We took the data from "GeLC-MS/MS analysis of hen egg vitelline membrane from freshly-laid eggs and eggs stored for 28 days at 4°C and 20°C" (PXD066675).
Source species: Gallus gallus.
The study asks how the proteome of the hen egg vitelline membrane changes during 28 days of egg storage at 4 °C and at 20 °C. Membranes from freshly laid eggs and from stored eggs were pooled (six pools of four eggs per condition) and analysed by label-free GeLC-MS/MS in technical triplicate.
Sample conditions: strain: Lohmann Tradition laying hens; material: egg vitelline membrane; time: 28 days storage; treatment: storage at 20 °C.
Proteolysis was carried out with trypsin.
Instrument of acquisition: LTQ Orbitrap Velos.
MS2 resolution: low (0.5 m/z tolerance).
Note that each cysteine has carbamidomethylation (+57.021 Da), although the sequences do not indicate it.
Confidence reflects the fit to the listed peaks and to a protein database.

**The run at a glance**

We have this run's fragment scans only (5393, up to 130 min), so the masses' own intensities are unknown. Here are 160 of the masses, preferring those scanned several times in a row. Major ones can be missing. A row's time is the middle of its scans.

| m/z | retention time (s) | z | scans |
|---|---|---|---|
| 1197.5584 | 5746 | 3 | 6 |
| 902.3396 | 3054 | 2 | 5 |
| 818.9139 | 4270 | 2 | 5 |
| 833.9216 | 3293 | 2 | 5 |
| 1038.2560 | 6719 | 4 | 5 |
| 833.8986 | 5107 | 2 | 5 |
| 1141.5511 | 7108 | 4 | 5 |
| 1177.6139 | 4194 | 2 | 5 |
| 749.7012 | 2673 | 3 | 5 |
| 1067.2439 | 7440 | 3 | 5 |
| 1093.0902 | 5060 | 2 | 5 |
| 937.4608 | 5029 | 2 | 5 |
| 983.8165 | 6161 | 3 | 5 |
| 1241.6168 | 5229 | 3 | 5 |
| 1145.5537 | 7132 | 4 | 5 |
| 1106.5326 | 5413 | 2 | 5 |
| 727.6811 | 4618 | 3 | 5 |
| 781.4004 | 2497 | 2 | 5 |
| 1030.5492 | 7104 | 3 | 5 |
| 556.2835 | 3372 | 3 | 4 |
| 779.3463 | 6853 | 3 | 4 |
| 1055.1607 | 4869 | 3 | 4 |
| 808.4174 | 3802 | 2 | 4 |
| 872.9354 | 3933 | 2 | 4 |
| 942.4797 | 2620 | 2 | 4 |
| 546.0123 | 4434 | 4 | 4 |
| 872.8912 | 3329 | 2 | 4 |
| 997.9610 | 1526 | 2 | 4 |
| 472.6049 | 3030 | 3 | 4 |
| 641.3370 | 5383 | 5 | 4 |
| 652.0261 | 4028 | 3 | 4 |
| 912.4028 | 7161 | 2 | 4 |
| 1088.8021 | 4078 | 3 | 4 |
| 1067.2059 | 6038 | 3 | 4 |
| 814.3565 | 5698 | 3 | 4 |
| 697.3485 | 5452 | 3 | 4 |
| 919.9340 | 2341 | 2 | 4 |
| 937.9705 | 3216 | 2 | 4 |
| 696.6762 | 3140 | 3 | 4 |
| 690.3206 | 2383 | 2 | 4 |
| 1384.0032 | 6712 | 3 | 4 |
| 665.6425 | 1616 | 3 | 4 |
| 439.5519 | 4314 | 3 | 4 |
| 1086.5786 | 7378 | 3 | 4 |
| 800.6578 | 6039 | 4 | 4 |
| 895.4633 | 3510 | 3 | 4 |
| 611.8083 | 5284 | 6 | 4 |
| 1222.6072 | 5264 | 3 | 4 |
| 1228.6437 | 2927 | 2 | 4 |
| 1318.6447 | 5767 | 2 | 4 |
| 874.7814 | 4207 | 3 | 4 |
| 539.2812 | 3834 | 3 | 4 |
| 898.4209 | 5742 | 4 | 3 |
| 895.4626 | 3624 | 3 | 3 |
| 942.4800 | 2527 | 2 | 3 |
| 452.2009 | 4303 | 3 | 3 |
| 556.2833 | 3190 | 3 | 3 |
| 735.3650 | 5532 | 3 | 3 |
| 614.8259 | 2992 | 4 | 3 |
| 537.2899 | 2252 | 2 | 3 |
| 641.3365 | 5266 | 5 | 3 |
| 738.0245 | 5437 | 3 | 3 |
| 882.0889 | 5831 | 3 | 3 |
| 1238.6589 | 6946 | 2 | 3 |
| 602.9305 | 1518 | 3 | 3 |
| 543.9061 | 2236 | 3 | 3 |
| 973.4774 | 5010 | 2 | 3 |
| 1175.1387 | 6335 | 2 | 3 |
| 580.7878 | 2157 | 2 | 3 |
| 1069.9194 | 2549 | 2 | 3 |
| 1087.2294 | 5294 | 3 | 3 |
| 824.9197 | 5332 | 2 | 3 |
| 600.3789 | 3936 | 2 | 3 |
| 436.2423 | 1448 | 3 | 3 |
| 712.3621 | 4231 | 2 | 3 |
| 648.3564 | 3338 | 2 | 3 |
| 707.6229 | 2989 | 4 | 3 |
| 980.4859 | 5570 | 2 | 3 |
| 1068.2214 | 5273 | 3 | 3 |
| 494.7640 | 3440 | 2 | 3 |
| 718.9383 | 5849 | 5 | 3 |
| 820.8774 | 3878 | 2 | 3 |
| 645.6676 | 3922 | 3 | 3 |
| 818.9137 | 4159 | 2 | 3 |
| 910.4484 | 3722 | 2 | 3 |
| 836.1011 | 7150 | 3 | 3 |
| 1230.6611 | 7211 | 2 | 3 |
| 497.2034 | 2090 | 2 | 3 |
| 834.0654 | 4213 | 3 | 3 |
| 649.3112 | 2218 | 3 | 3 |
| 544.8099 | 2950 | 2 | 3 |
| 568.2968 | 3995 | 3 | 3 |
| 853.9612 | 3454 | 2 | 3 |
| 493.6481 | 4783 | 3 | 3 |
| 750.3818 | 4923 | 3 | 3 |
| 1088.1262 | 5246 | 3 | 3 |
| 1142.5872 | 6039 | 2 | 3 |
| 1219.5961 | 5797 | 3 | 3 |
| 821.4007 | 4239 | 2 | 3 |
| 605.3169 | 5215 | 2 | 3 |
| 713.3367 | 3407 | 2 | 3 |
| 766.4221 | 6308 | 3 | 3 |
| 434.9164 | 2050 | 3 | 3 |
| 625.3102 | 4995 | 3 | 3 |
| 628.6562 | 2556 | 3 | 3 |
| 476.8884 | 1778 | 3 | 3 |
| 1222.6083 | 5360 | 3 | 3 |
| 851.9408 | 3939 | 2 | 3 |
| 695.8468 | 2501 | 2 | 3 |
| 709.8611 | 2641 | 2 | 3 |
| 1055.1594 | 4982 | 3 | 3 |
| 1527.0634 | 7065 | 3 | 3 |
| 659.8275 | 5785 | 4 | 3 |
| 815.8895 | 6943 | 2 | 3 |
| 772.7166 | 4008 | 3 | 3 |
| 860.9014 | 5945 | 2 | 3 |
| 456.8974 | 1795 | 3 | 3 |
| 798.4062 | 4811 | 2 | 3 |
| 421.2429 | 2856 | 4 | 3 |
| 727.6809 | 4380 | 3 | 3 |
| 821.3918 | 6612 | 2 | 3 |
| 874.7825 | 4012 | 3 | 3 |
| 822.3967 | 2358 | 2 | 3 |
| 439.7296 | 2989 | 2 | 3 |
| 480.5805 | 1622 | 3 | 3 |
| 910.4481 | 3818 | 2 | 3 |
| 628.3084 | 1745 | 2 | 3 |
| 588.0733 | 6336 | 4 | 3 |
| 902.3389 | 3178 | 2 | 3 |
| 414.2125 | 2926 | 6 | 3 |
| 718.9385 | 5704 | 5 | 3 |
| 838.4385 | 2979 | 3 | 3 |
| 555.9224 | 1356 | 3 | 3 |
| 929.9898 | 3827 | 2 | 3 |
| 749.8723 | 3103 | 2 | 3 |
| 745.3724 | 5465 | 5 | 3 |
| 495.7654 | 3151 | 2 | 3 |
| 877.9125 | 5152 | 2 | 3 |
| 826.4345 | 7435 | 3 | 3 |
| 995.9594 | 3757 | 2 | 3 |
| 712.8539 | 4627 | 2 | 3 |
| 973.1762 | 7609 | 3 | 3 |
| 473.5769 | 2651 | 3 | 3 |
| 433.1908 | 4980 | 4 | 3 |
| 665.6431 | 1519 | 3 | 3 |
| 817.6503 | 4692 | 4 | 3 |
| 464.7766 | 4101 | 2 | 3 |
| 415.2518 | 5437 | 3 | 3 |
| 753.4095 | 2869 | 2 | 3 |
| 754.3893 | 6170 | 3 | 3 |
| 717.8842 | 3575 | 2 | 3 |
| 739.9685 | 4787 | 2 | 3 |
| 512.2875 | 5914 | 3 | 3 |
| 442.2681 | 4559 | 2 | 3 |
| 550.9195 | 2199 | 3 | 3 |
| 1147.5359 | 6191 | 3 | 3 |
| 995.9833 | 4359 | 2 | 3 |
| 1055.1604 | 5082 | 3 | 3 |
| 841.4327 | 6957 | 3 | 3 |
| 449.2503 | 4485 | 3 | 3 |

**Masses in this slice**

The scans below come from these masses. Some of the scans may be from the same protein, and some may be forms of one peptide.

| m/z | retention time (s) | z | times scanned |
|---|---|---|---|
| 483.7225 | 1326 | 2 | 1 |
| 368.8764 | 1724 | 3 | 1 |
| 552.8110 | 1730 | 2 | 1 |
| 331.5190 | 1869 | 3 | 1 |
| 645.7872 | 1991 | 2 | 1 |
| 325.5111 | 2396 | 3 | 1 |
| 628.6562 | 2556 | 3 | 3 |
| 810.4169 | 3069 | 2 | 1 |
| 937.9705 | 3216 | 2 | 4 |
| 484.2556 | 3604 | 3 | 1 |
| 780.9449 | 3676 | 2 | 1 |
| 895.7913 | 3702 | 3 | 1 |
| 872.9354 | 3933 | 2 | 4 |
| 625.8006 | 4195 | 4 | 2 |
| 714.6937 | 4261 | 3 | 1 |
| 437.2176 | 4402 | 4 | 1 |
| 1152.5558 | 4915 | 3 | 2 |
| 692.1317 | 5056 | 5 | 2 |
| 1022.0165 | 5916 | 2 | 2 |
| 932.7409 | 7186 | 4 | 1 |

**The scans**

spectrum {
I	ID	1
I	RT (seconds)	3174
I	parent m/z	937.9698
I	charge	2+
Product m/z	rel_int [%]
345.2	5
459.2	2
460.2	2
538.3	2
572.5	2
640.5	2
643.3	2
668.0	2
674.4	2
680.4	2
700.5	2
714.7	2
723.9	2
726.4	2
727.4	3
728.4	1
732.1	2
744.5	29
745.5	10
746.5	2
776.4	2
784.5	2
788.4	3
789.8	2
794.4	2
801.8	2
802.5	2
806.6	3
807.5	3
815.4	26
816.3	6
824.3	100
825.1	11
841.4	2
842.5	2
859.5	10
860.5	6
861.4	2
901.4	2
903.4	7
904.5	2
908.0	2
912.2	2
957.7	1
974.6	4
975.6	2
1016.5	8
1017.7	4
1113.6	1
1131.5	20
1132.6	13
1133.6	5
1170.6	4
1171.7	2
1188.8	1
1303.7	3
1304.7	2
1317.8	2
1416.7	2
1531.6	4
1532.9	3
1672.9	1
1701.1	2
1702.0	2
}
Peptide call: VEPSQFGRDDTALNGIR - 99%
Peak assignments: 345.2 y3 | 643.3 y6 | 744.5 y7 | 815.4 y15-H2O^2+ or y15-NH3^2+ | 824.3 y15^2+ | 842.5 y8-NH3 | 859.5 y8 | 860.5 y8 M+1 | 901.4 b8 | 974.6 y9 | 975.6 y9 M+1 | 1016.5 b9 | 1017.7 b9 M+1 | 1131.5 b10 | 1132.6 b10 M+1 | 1170.6 y11-NH3 | 1171.7 y11-NH3 M+1 | 1303.7 b12 | 1304.7 b12 M+1 | 1416.7 b13 | 1531.6 y14-H2O | 1532.9 y14-NH3

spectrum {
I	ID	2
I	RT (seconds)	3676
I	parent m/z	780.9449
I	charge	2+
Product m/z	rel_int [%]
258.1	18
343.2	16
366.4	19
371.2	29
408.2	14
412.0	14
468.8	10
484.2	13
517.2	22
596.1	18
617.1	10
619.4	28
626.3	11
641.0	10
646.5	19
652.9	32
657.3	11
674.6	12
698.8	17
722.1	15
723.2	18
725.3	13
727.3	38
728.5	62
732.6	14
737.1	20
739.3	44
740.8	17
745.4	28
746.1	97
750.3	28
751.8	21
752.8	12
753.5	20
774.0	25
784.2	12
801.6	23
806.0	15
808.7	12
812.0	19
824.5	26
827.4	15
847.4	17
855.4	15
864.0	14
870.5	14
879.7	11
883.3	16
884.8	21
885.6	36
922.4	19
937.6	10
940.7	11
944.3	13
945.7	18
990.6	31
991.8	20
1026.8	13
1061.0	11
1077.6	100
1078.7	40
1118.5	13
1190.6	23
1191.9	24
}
Peptide call: SGLLISSEKEGLSLK - 99%
Peak assignments: 258.1 b3 | 343.2 a4 | 371.2 b4 | 484.2 b5 | 517.2 y5 | 596.1 y11^2+ | 646.5 y6 | 728.5 y14-H2O^2+ | 990.6 y9 | 1077.6 y10 | 1078.7 y10 M+1 | 1190.6 y11

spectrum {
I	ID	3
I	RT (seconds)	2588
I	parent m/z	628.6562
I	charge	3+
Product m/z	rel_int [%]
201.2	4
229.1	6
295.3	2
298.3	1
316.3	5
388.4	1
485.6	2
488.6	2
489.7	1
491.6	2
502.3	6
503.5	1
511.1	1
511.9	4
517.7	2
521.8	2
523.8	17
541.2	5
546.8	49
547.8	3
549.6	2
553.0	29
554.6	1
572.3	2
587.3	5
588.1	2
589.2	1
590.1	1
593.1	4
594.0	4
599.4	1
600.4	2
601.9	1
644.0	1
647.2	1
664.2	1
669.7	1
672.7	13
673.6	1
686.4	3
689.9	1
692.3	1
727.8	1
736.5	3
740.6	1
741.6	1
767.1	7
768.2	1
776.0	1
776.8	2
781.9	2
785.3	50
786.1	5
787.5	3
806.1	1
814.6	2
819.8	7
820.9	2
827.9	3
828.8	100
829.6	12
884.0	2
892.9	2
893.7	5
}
Peptide call: VESPQGLRDDTALNNVR - 99%
Peak assignments: 229.1 b2 | 316.3 b3 | 502.3 y4 | 503.5 y4 M+1 | 523.8 y14^3+ | 541.2 b5 | 546.8 y15-H2O^3+ | 553.0 y15^3+ | 587.3 y10^2+ | 672.7 y12^2+ | 686.4 y6 | 736.5 y13^2+ | 785.3 y14^2+ | 787.5 y7 | 828.8 y15^2+ | 884.0 y16-H2O^2+

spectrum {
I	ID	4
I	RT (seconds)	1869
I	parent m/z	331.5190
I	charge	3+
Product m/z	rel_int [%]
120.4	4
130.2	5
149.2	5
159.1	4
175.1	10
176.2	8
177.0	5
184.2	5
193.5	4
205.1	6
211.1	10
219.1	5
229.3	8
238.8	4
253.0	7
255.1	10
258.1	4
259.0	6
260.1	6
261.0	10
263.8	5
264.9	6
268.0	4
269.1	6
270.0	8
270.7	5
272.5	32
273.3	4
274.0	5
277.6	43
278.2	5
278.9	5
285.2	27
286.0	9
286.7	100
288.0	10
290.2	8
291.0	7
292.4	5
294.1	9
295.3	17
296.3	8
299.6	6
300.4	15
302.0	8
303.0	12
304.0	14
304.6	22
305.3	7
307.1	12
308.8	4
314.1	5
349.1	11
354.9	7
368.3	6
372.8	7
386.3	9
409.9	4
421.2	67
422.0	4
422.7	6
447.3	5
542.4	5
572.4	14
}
Peptide call: RQTWVFR - 90%
Peak assignments: 159.1 W immonium | 175.1 y1 | 277.6 b4-H2O^2+ | 285.2 b2 | 286.7 b4^2+ | 304.6 y4^2+ | 386.3 b3 | 421.2 y3 | 572.4 b4

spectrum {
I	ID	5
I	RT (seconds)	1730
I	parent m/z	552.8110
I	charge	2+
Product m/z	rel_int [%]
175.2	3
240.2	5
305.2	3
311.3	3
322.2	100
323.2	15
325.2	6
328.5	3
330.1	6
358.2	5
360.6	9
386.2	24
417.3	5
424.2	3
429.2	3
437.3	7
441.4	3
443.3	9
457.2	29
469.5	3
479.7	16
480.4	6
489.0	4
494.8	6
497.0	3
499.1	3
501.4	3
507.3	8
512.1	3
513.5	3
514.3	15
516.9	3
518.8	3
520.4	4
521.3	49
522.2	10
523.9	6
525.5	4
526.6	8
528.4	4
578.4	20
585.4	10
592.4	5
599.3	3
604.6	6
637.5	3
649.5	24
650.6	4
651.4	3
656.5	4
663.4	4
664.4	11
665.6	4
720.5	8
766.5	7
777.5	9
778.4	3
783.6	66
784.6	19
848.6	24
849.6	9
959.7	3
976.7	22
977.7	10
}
Peptide call: KQAIQVDFR - 99%
Peak assignments: 175.2 y1 | 240.2 b2-NH3 | 305.2 y2-NH3 | 311.3 b3-NH3 | 322.2 y2 | 328.5 b3 | 437.3 y3 | 441.4 b4 | 664.4 y5 | 665.6 y5 M+1 | 766.5 b7-NH3 | 777.5 y6 | 778.4 y6 M+1 | 783.6 b7 | 784.6 b7 M+1 | 848.6 y7 | 849.6 y7 M+1 | 976.7 y8 | 977.7 y8 M+1

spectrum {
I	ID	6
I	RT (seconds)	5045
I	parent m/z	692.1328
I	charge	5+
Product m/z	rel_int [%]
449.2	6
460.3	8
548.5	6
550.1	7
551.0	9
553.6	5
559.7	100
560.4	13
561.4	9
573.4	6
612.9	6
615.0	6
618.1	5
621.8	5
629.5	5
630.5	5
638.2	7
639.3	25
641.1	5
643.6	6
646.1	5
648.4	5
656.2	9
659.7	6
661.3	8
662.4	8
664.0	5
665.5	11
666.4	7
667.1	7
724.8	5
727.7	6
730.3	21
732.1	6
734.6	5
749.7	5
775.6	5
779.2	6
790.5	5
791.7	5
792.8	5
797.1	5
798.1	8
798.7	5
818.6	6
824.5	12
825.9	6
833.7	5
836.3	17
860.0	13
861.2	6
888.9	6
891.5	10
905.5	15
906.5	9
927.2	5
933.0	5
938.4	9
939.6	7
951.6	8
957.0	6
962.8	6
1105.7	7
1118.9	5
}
Peptide call: QFCHSGYANGFALKVEPSQFGRDDTALN[Deamidated]GIR - 80%
Peak assignments: 460.3 y4 | 665.5 b18^3+ | 730.3 y20^3+ | 824.5 y15^2+ | 836.3 y23^3+ | 860.0 y24^3+ | 905.5 b16^2+ | 938.4 y17^2+ | 951.6 b8

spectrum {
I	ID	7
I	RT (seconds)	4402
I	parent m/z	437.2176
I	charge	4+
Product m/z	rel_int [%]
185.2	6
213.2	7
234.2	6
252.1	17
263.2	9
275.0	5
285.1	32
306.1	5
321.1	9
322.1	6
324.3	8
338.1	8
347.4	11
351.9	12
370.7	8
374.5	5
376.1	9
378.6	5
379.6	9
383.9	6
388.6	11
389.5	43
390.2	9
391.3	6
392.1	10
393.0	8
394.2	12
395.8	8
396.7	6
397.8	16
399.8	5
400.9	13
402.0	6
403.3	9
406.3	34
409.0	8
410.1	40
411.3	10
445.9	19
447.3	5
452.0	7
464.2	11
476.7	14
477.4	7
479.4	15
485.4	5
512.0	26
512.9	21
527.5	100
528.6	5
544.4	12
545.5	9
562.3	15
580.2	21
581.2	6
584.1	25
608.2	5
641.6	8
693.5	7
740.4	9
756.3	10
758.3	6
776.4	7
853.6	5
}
Peptide call: EYTSVITVPN[Deamidated]GGHWGK - 80%
Peak assignments: 275.0 b2-H2O | 285.1 y8^3+ | 321.1 y6^2+ | 351.9 y10^3+ | 376.1 b3-H2O | 389.5 y11^3+ | 390.2 y3 | 394.2 b3 | 447.3 b8^2+ | 476.7 y9^2+ | 527.5 y10^2+ or y4 | 544.4 b10-H2O^2+ | 562.3 b5-H2O | 580.2 b5 | 581.2 b5 M+1 | 584.1 y11^2+ or y5 | 693.5 b6 | 756.3 y7 | 776.4 b7-H2O | 853.6 y8

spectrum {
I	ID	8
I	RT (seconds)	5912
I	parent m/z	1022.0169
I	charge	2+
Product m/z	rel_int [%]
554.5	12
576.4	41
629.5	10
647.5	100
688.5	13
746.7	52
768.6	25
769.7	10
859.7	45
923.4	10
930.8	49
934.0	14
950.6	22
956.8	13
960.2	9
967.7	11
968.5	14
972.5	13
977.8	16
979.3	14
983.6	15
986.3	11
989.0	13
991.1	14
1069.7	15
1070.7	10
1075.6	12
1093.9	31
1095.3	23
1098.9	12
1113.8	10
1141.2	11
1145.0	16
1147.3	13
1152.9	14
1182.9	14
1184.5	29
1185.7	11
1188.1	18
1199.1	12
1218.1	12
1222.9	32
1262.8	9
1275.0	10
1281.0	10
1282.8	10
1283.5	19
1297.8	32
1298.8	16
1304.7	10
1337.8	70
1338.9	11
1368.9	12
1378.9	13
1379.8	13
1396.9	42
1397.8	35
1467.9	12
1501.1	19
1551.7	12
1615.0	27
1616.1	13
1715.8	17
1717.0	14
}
Peptide call: VVETNYDEYALVATQISK - 99%
Peak assignments: 576.4 y5 | 647.5 y6 | 688.5 b6-H2O | 746.7 y7 | 859.7 y8 | 923.4 y16^2+ | 930.8 y9 | 950.6 b8 | 1093.9 y10 | 1222.9 y11 | 1297.8 b11 | 1298.8 b11 M+1 | 1337.8 y12 | 1338.9 y12 M+1 | 1368.9 a12 | 1378.9 b12-H2O | 1379.8 b12-NH3 | 1396.9 b12 | 1397.8 b12 M+1 | 1467.9 b13 | 1501.1 y13 | 1615.0 y14 | 1616.1 y14 M+1

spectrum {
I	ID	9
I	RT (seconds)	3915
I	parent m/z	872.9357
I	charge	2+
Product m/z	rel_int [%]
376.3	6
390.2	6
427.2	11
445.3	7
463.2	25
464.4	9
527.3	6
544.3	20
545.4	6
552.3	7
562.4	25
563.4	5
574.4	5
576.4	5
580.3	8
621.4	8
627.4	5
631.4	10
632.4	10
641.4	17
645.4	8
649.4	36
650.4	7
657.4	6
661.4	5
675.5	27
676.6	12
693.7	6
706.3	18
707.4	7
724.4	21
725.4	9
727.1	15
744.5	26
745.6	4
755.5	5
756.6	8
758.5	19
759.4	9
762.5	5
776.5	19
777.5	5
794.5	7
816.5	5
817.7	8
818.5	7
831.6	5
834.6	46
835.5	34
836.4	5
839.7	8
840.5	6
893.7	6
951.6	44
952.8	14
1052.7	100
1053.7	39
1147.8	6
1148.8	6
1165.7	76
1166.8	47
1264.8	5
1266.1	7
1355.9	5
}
Peptide call: EYTSVITVPNGGHWGK - 99%
Peak assignments: 376.3 b3-H2O | 390.2 y3 | 463.2 b4-H2O | 464.4 b4-H2O M+1 | 527.3 y4 | 552.3 a5 | 562.4 b5-H2O | 563.4 b5-H2O M+1 | 580.3 b5 | 641.4 y6 | 675.5 b6-H2O | 676.6 b6-H2O M+1 | 693.7 b6 | 727.1 y14^2+ | 755.5 y7 | 776.5 b7-H2O | 777.5 b7-H2O M+1 | 794.5 b7 | 893.7 b8 | 951.6 y9 | 952.8 y9 M+1 | 1052.7 y10 | 1053.7 y10 M+1 | 1147.8 y11-H2O | 1148.8 y11-NH3 | 1165.7 y11 | 1166.8 y11 M+1 | 1264.8 y12 | 1355.9 b13

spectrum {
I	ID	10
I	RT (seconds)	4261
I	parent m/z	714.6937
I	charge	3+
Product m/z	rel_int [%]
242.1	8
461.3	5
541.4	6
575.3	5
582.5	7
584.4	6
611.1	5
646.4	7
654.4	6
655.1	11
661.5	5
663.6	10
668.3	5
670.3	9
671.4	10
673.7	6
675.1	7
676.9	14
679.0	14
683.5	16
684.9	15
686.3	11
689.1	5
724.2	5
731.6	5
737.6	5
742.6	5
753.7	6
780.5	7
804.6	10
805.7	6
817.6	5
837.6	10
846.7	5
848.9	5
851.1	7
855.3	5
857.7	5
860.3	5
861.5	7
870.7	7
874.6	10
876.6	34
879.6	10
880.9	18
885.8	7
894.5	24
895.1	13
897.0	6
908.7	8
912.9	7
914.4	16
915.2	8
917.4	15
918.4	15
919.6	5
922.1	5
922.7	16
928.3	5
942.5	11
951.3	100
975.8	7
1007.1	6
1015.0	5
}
Peptide call: LQLNNLRAEDTGIYYCAK - 99%
Peak assignments: 242.1 b2 | 541.4 y4 | 584.4 b10^2+ | 663.6 b12^2+ | 686.3 y5-H2O | 780.5 y13^2+ | 837.6 y14^2+ | 894.5 y15^2+ | 951.3 y16^2+ | 1015.0 y17^2+

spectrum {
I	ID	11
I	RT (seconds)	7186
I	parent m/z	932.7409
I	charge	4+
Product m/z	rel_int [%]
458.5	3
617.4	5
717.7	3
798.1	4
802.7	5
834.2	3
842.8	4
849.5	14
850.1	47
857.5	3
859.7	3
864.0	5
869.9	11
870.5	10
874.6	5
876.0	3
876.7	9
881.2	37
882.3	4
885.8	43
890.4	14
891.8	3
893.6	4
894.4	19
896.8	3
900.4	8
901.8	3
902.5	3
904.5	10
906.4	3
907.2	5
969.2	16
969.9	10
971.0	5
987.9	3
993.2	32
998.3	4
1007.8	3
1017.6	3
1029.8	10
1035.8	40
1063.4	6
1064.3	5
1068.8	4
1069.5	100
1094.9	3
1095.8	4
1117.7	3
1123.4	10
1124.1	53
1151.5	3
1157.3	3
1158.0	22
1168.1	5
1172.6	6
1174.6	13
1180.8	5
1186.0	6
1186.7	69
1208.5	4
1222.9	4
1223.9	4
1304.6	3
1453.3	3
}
Peptide call: ATSTYTQALLAYTFALAKDPQRTQELLDILDEK - 99%
Peak assignments: 617.4 y5 | 849.5 y14^2+ | 869.9 y22^3+ | 881.2 b24^3+ | 885.8 b17-H2O^2+ | 894.4 b17^2+ | 969.2 y25^3+ | 1123.4 y29^3+ | 1222.9 y21^2+

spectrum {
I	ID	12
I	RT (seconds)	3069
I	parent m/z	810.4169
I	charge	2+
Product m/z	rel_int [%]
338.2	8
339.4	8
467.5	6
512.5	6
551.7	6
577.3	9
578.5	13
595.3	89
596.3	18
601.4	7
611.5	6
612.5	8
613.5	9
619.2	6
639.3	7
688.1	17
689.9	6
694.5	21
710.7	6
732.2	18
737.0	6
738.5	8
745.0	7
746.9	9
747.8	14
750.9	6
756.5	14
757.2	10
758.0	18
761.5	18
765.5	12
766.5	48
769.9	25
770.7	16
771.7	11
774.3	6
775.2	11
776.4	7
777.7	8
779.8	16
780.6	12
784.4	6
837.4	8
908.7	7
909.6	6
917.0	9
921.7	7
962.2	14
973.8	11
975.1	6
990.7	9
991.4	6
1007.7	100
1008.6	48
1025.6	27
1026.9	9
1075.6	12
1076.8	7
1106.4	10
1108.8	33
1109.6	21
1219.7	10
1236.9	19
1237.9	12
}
Peptide call: INGVQTPTDVPYTSK - 90%
Peak assignments: 512.5 b5 | 595.3 y5 | 613.5 b6 | 619.2 y11^2+ | 694.5 y6 | 710.7 b7 | 908.7 b9-H2O | 1007.7 y9 | 1008.6 y9 M+1 | 1025.6 b10 | 1108.8 y10 | 1109.6 y10 M+1 | 1219.7 y11-NH3 | 1236.9 y11 | 1237.9 y11 M+1

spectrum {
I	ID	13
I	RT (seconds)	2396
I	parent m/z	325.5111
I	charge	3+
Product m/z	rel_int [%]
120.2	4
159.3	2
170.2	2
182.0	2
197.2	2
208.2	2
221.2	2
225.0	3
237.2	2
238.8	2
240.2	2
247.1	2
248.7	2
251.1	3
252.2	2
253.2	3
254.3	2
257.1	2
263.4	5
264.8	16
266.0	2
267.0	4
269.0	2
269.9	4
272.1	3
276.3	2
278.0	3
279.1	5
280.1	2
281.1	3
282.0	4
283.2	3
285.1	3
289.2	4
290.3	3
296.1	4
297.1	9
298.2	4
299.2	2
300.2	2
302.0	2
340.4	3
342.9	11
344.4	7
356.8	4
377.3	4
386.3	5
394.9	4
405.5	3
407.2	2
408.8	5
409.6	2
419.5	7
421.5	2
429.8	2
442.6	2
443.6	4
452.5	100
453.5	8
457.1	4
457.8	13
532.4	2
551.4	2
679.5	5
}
Peptide call: ASHFIRPF - 99%
Peak assignments: 120.2 F immonium | 263.4 y2 | 264.8 b7-H2O^3+ | 419.5 y3 | 452.5 y7^2+ | 679.5 y5

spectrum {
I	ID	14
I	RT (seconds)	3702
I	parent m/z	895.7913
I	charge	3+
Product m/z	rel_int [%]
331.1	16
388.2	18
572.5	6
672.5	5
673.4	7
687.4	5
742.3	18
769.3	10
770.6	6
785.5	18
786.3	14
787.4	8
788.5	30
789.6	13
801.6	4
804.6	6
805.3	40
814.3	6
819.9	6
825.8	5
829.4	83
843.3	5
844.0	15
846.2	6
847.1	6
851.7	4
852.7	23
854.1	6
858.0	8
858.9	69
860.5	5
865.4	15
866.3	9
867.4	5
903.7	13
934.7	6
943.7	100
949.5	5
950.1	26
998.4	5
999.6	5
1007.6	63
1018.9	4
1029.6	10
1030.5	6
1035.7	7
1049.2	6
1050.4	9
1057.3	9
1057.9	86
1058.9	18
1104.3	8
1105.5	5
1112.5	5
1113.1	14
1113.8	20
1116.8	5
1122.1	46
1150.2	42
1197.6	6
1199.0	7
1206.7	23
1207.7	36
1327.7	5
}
Peptide call: ICGLQTKVESPQGLRDDTALN[Deamidated]NVR - 85%; else ICGLQTKVESPQGLRDDTALNN[Deamidated]VR - 10%
The site of the modification is ambiguous.
Peak assignments (first sequence): 331.1 b3 | 388.2 y3 | 572.5 b5 | 673.4 b6 | 687.4 y6 | 785.5 y14^2+ | 788.5 y7 | 789.6 y7 M+1 | 801.6 b7 | 819.9 y15-H2O^2+ | 829.4 y15^2+ | 903.7 y8 | 949.5 b17^2+ | 1029.6 b9 | 1030.5 b9 M+1 | 1035.7 b19^2+ | 1057.9 y19^2+ | 1206.7 b22^2+ or y22^2+ | 1327.7 y12-NH3

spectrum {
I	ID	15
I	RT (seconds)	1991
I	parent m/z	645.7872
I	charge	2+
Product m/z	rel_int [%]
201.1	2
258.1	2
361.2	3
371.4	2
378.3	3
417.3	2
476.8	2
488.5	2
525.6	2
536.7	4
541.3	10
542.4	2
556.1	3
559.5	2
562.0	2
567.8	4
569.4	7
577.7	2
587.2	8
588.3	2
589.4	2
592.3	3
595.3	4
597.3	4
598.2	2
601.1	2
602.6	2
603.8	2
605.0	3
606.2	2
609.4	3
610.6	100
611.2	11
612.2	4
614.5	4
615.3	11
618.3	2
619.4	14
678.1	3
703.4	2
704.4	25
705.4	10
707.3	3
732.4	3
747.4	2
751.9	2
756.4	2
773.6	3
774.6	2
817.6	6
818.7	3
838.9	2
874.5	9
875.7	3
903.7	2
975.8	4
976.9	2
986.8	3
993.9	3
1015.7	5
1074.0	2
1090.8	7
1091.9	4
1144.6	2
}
Peptide call: AEDTGIYYCAK - 99%
Peak assignments: 361.2 y3-NH3 | 378.3 y3 | 417.3 b4 | 541.3 y4 | 542.4 y4 M+1 | 569.4 b6-H2O | 587.2 b6 | 588.3 b6 M+1 | 610.6 y10^2+ | 704.4 y5 | 705.4 y5 M+1 | 732.4 b7-H2O | 817.6 y6 | 818.7 y6 M+1 | 874.5 y7 | 1144.6 b10

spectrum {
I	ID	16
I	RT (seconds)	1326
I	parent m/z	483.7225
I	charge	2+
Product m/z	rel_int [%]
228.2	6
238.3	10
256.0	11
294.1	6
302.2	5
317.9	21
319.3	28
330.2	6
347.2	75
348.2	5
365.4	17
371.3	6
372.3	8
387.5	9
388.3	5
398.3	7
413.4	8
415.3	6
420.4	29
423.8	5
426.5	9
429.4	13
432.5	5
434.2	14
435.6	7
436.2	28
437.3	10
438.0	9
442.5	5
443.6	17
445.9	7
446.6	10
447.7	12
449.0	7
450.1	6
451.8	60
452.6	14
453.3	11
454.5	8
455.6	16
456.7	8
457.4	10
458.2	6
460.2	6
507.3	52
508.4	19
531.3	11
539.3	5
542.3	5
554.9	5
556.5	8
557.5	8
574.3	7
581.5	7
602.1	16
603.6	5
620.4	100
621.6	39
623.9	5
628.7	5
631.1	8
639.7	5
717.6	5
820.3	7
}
Peptide call: none found

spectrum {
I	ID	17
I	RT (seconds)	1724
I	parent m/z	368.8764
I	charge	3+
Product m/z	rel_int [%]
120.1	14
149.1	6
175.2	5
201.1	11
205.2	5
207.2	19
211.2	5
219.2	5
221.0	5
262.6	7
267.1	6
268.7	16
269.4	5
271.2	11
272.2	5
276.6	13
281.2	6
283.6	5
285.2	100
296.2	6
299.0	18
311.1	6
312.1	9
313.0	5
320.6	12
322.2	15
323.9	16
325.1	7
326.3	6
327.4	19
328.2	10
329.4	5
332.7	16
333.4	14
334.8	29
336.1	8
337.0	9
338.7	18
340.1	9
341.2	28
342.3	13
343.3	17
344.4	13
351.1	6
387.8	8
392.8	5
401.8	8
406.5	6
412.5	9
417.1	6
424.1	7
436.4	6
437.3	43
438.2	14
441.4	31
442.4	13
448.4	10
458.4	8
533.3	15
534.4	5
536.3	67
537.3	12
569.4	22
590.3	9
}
The same neutral mass as scan 5, at another charge and at about the same time. The peaks in common include scan 5's b4, y1, y2 and y3.
Peptide call: KQAIQVDFR - 99%
Peak assignments: 120.1 F immonium | 175.2 y1 | 268.7 y4^2+ | 285.2 b5^2+ | 322.2 y2 | 332.7 y5^2+ | 334.8 b6^2+ | 437.3 y3 | 438.2 y3 M+1 | 441.4 b4 | 442.4 b4 M+1 | 536.3 y4 | 537.3 y4 M+1 | 569.4 b5

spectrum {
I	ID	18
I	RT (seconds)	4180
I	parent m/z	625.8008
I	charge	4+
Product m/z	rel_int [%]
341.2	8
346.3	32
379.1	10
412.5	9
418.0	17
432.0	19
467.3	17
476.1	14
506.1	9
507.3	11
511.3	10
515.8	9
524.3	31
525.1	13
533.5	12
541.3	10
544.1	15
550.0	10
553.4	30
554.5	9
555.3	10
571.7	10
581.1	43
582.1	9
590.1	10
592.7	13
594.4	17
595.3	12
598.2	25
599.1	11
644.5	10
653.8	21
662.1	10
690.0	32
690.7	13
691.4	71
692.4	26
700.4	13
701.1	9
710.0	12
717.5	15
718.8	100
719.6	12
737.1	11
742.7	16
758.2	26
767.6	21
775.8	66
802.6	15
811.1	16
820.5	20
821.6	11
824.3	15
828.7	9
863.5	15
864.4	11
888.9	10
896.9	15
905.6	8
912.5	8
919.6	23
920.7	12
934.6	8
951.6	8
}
Peptide call: QFCHSGYANGFALKVEPSQFGR - 99%
Peak assignments: 346.3 y6^2+ | 379.1 y3 | 507.3 y4 | 533.5 b9^2+ | 581.1 y10^2+ | 594.4 y5 | 690.0 y12^2+ | 691.4 y6 | 692.4 y6 M+1 | 700.4 b6-NH3 | 718.8 y13^2+ | 775.8 y14^2+ | 811.1 y15^2+ | 820.5 y7 | 821.6 y7 M+1 | 905.6 b16^2+ | 919.6 y8 | 920.7 y8 M+1 | 951.6 b8

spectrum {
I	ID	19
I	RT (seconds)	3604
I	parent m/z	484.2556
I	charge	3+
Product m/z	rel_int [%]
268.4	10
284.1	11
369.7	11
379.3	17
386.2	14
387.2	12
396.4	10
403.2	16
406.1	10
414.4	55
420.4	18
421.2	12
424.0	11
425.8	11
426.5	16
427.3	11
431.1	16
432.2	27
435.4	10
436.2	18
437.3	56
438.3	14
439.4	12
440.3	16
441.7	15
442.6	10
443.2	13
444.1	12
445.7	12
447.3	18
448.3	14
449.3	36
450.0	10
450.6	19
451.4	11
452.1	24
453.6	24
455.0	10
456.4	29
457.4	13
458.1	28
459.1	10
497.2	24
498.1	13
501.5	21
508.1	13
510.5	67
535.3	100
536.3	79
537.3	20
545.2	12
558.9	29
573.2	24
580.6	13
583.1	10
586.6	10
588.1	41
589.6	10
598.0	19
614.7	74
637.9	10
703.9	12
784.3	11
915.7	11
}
Peptide call: SSSAVPEGSLVYVR - 60%
Peak assignments: 432.2 b5 | 437.3 y3 | 438.3 y3 M+1 | 449.3 b10-H2O^2+ | 508.1 b11^2+ | 510.5 y9^2+ | 589.6 b12^2+

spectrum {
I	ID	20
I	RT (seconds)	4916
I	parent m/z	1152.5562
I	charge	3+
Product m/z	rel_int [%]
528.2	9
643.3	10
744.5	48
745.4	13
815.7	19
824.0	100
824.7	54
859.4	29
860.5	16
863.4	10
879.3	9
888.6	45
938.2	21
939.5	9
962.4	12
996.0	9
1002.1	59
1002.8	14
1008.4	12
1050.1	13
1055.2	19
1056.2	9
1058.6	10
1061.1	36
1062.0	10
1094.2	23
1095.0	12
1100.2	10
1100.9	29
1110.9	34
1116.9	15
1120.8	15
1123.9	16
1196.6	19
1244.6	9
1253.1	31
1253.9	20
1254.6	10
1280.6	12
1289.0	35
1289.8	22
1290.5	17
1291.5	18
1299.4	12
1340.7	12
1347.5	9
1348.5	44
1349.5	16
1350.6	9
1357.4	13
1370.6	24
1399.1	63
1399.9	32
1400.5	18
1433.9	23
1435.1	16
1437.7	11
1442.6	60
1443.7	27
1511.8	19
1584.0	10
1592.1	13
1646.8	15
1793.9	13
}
Compared with scan 18, this peptide measures about 955.47 Da heavier. Shifted by that mass, divided by the ion's charge: that scan's y6 to 1646.8 (y15 here), y6^2+ to 824.0 (y15^2+ here), y10^2+ to 1058.6 (y19^2+ here), y13^2+ to 1196.6 (y22^2+ here), y14^2+ to 1253.1 (y23^2+ here).
Peptide call: QFCHSGYANGFALKVEPSQFGRDDTALNGIR - 99%
Peak assignments: 643.3 y6 | 744.5 y7 | 745.4 y7 M+1 | 824.0 y15^2+ | 859.4 y8 | 860.5 y8 M+1 | 863.4 b7-NH3 | 888.6 y16^2+ | 938.2 y17^2+ | 1002.1 y18^2+ | 1058.6 y19^2+ | 1061.1 y29^3+ | 1094.2 y20^2+ | 1196.6 y22^2+ | 1253.1 y23^2+ | 1289.0 y24^2+ | 1299.4 b23^2+ | 1340.7 b12 | 1370.6 y25^2+ | 1399.1 y26^2+ | 1442.6 b26^2+ or y27^2+ | 1646.8 y15

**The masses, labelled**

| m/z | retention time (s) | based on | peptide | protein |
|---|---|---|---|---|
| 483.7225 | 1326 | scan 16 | not assigned | - |
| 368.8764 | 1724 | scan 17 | KQAIQVDFR | A2ML1 |
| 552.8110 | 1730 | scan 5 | KQAIQVDFR | A2ML1 |
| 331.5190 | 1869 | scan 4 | RQTWVFR | Collagen alpha-1(XVIII) chain (A0A8V0ZQJ6) |
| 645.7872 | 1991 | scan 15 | AEDTGIYYCAK | Ig-like domain-containing protein (A0A8V0XLK0) |
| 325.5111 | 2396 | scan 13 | ASHFIRPF | A2ML1 |
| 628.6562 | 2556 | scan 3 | VESPQGLRDDTALNNVR | VMO1 |
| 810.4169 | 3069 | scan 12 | INGVQTPTDVPYTSK | VTG3 |
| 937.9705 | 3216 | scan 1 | VEPSQFGRDDTALNGIR | VMO1 |
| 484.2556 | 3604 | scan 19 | SSSAVPEGSLVYVR (uncertain) | Collagen alpha-1(XVIII) chain (A0A8V0ZQJ6), if the peptide is right |
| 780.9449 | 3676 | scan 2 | SGLLISSEKEGLSLK | VTG3 |
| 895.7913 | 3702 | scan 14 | ICGLQTKVESPQGLRDDTALN[Deamidated]NVR (site uncertain) | VMO1 |
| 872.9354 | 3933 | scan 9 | EYTSVITVPNGGHWGK | VMO1 |
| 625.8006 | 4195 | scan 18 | QFCHSGYANGFALKVEPSQFGR | VMO1 |
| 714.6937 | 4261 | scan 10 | LQLNNLRAEDTGIYYCAK | Ig-like domain-containing protein (A0A8V0XLK0) |
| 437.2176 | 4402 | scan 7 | EYTSVITVPN[Deamidated]GGHWGK (uncertain) | VMO1, if the peptide is right |
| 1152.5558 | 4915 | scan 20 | QFCHSGYANGFALKVEPSQFGRDDTALNGIR | VMO1 |
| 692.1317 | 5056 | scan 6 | QFCHSGYANGFALKVEPSQFGRDDTALN[Deamidated]GIR (uncertain) | VMO1, if the peptide is right |
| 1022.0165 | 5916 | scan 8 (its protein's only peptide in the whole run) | VVETNYDEYALVATQISK | PTGDS (rests on one peptide) |
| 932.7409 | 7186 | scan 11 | ATSTYTQALLAYTFALAKDPQRTQELLDILDEK | A2ML1 |

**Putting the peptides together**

- Scans 1, 3, 9, 14, 18 and 20: 6 peptides of Vitelline membrane outer layer protein 1 (VMO1, P41366). These scans cover residues 24-39, 44-74 and 155-178 of its 183 residues. Scans 6 and 7 may belong here too.
- Scans 2 and 12: 2 peptides of Vitellogenin 3 (VTG3, A0A8V0ZF17). These scans cover residues 1498-1527 of its 1690 residues.
- Scans 5, 11, 13 and 17: 3 peptides of Alpha-2-macroglobulin like 1 (A2ML1, A0A8V0ZQ48). These scans cover residues 15-22, 44-52 and 706-738 of its 1028 residues.
- Scans 10 and 15: 2 peptides of Ig-like domain-containing protein (A0A8V0XLK0). These scans cover residues 100-117 of its 568 residues.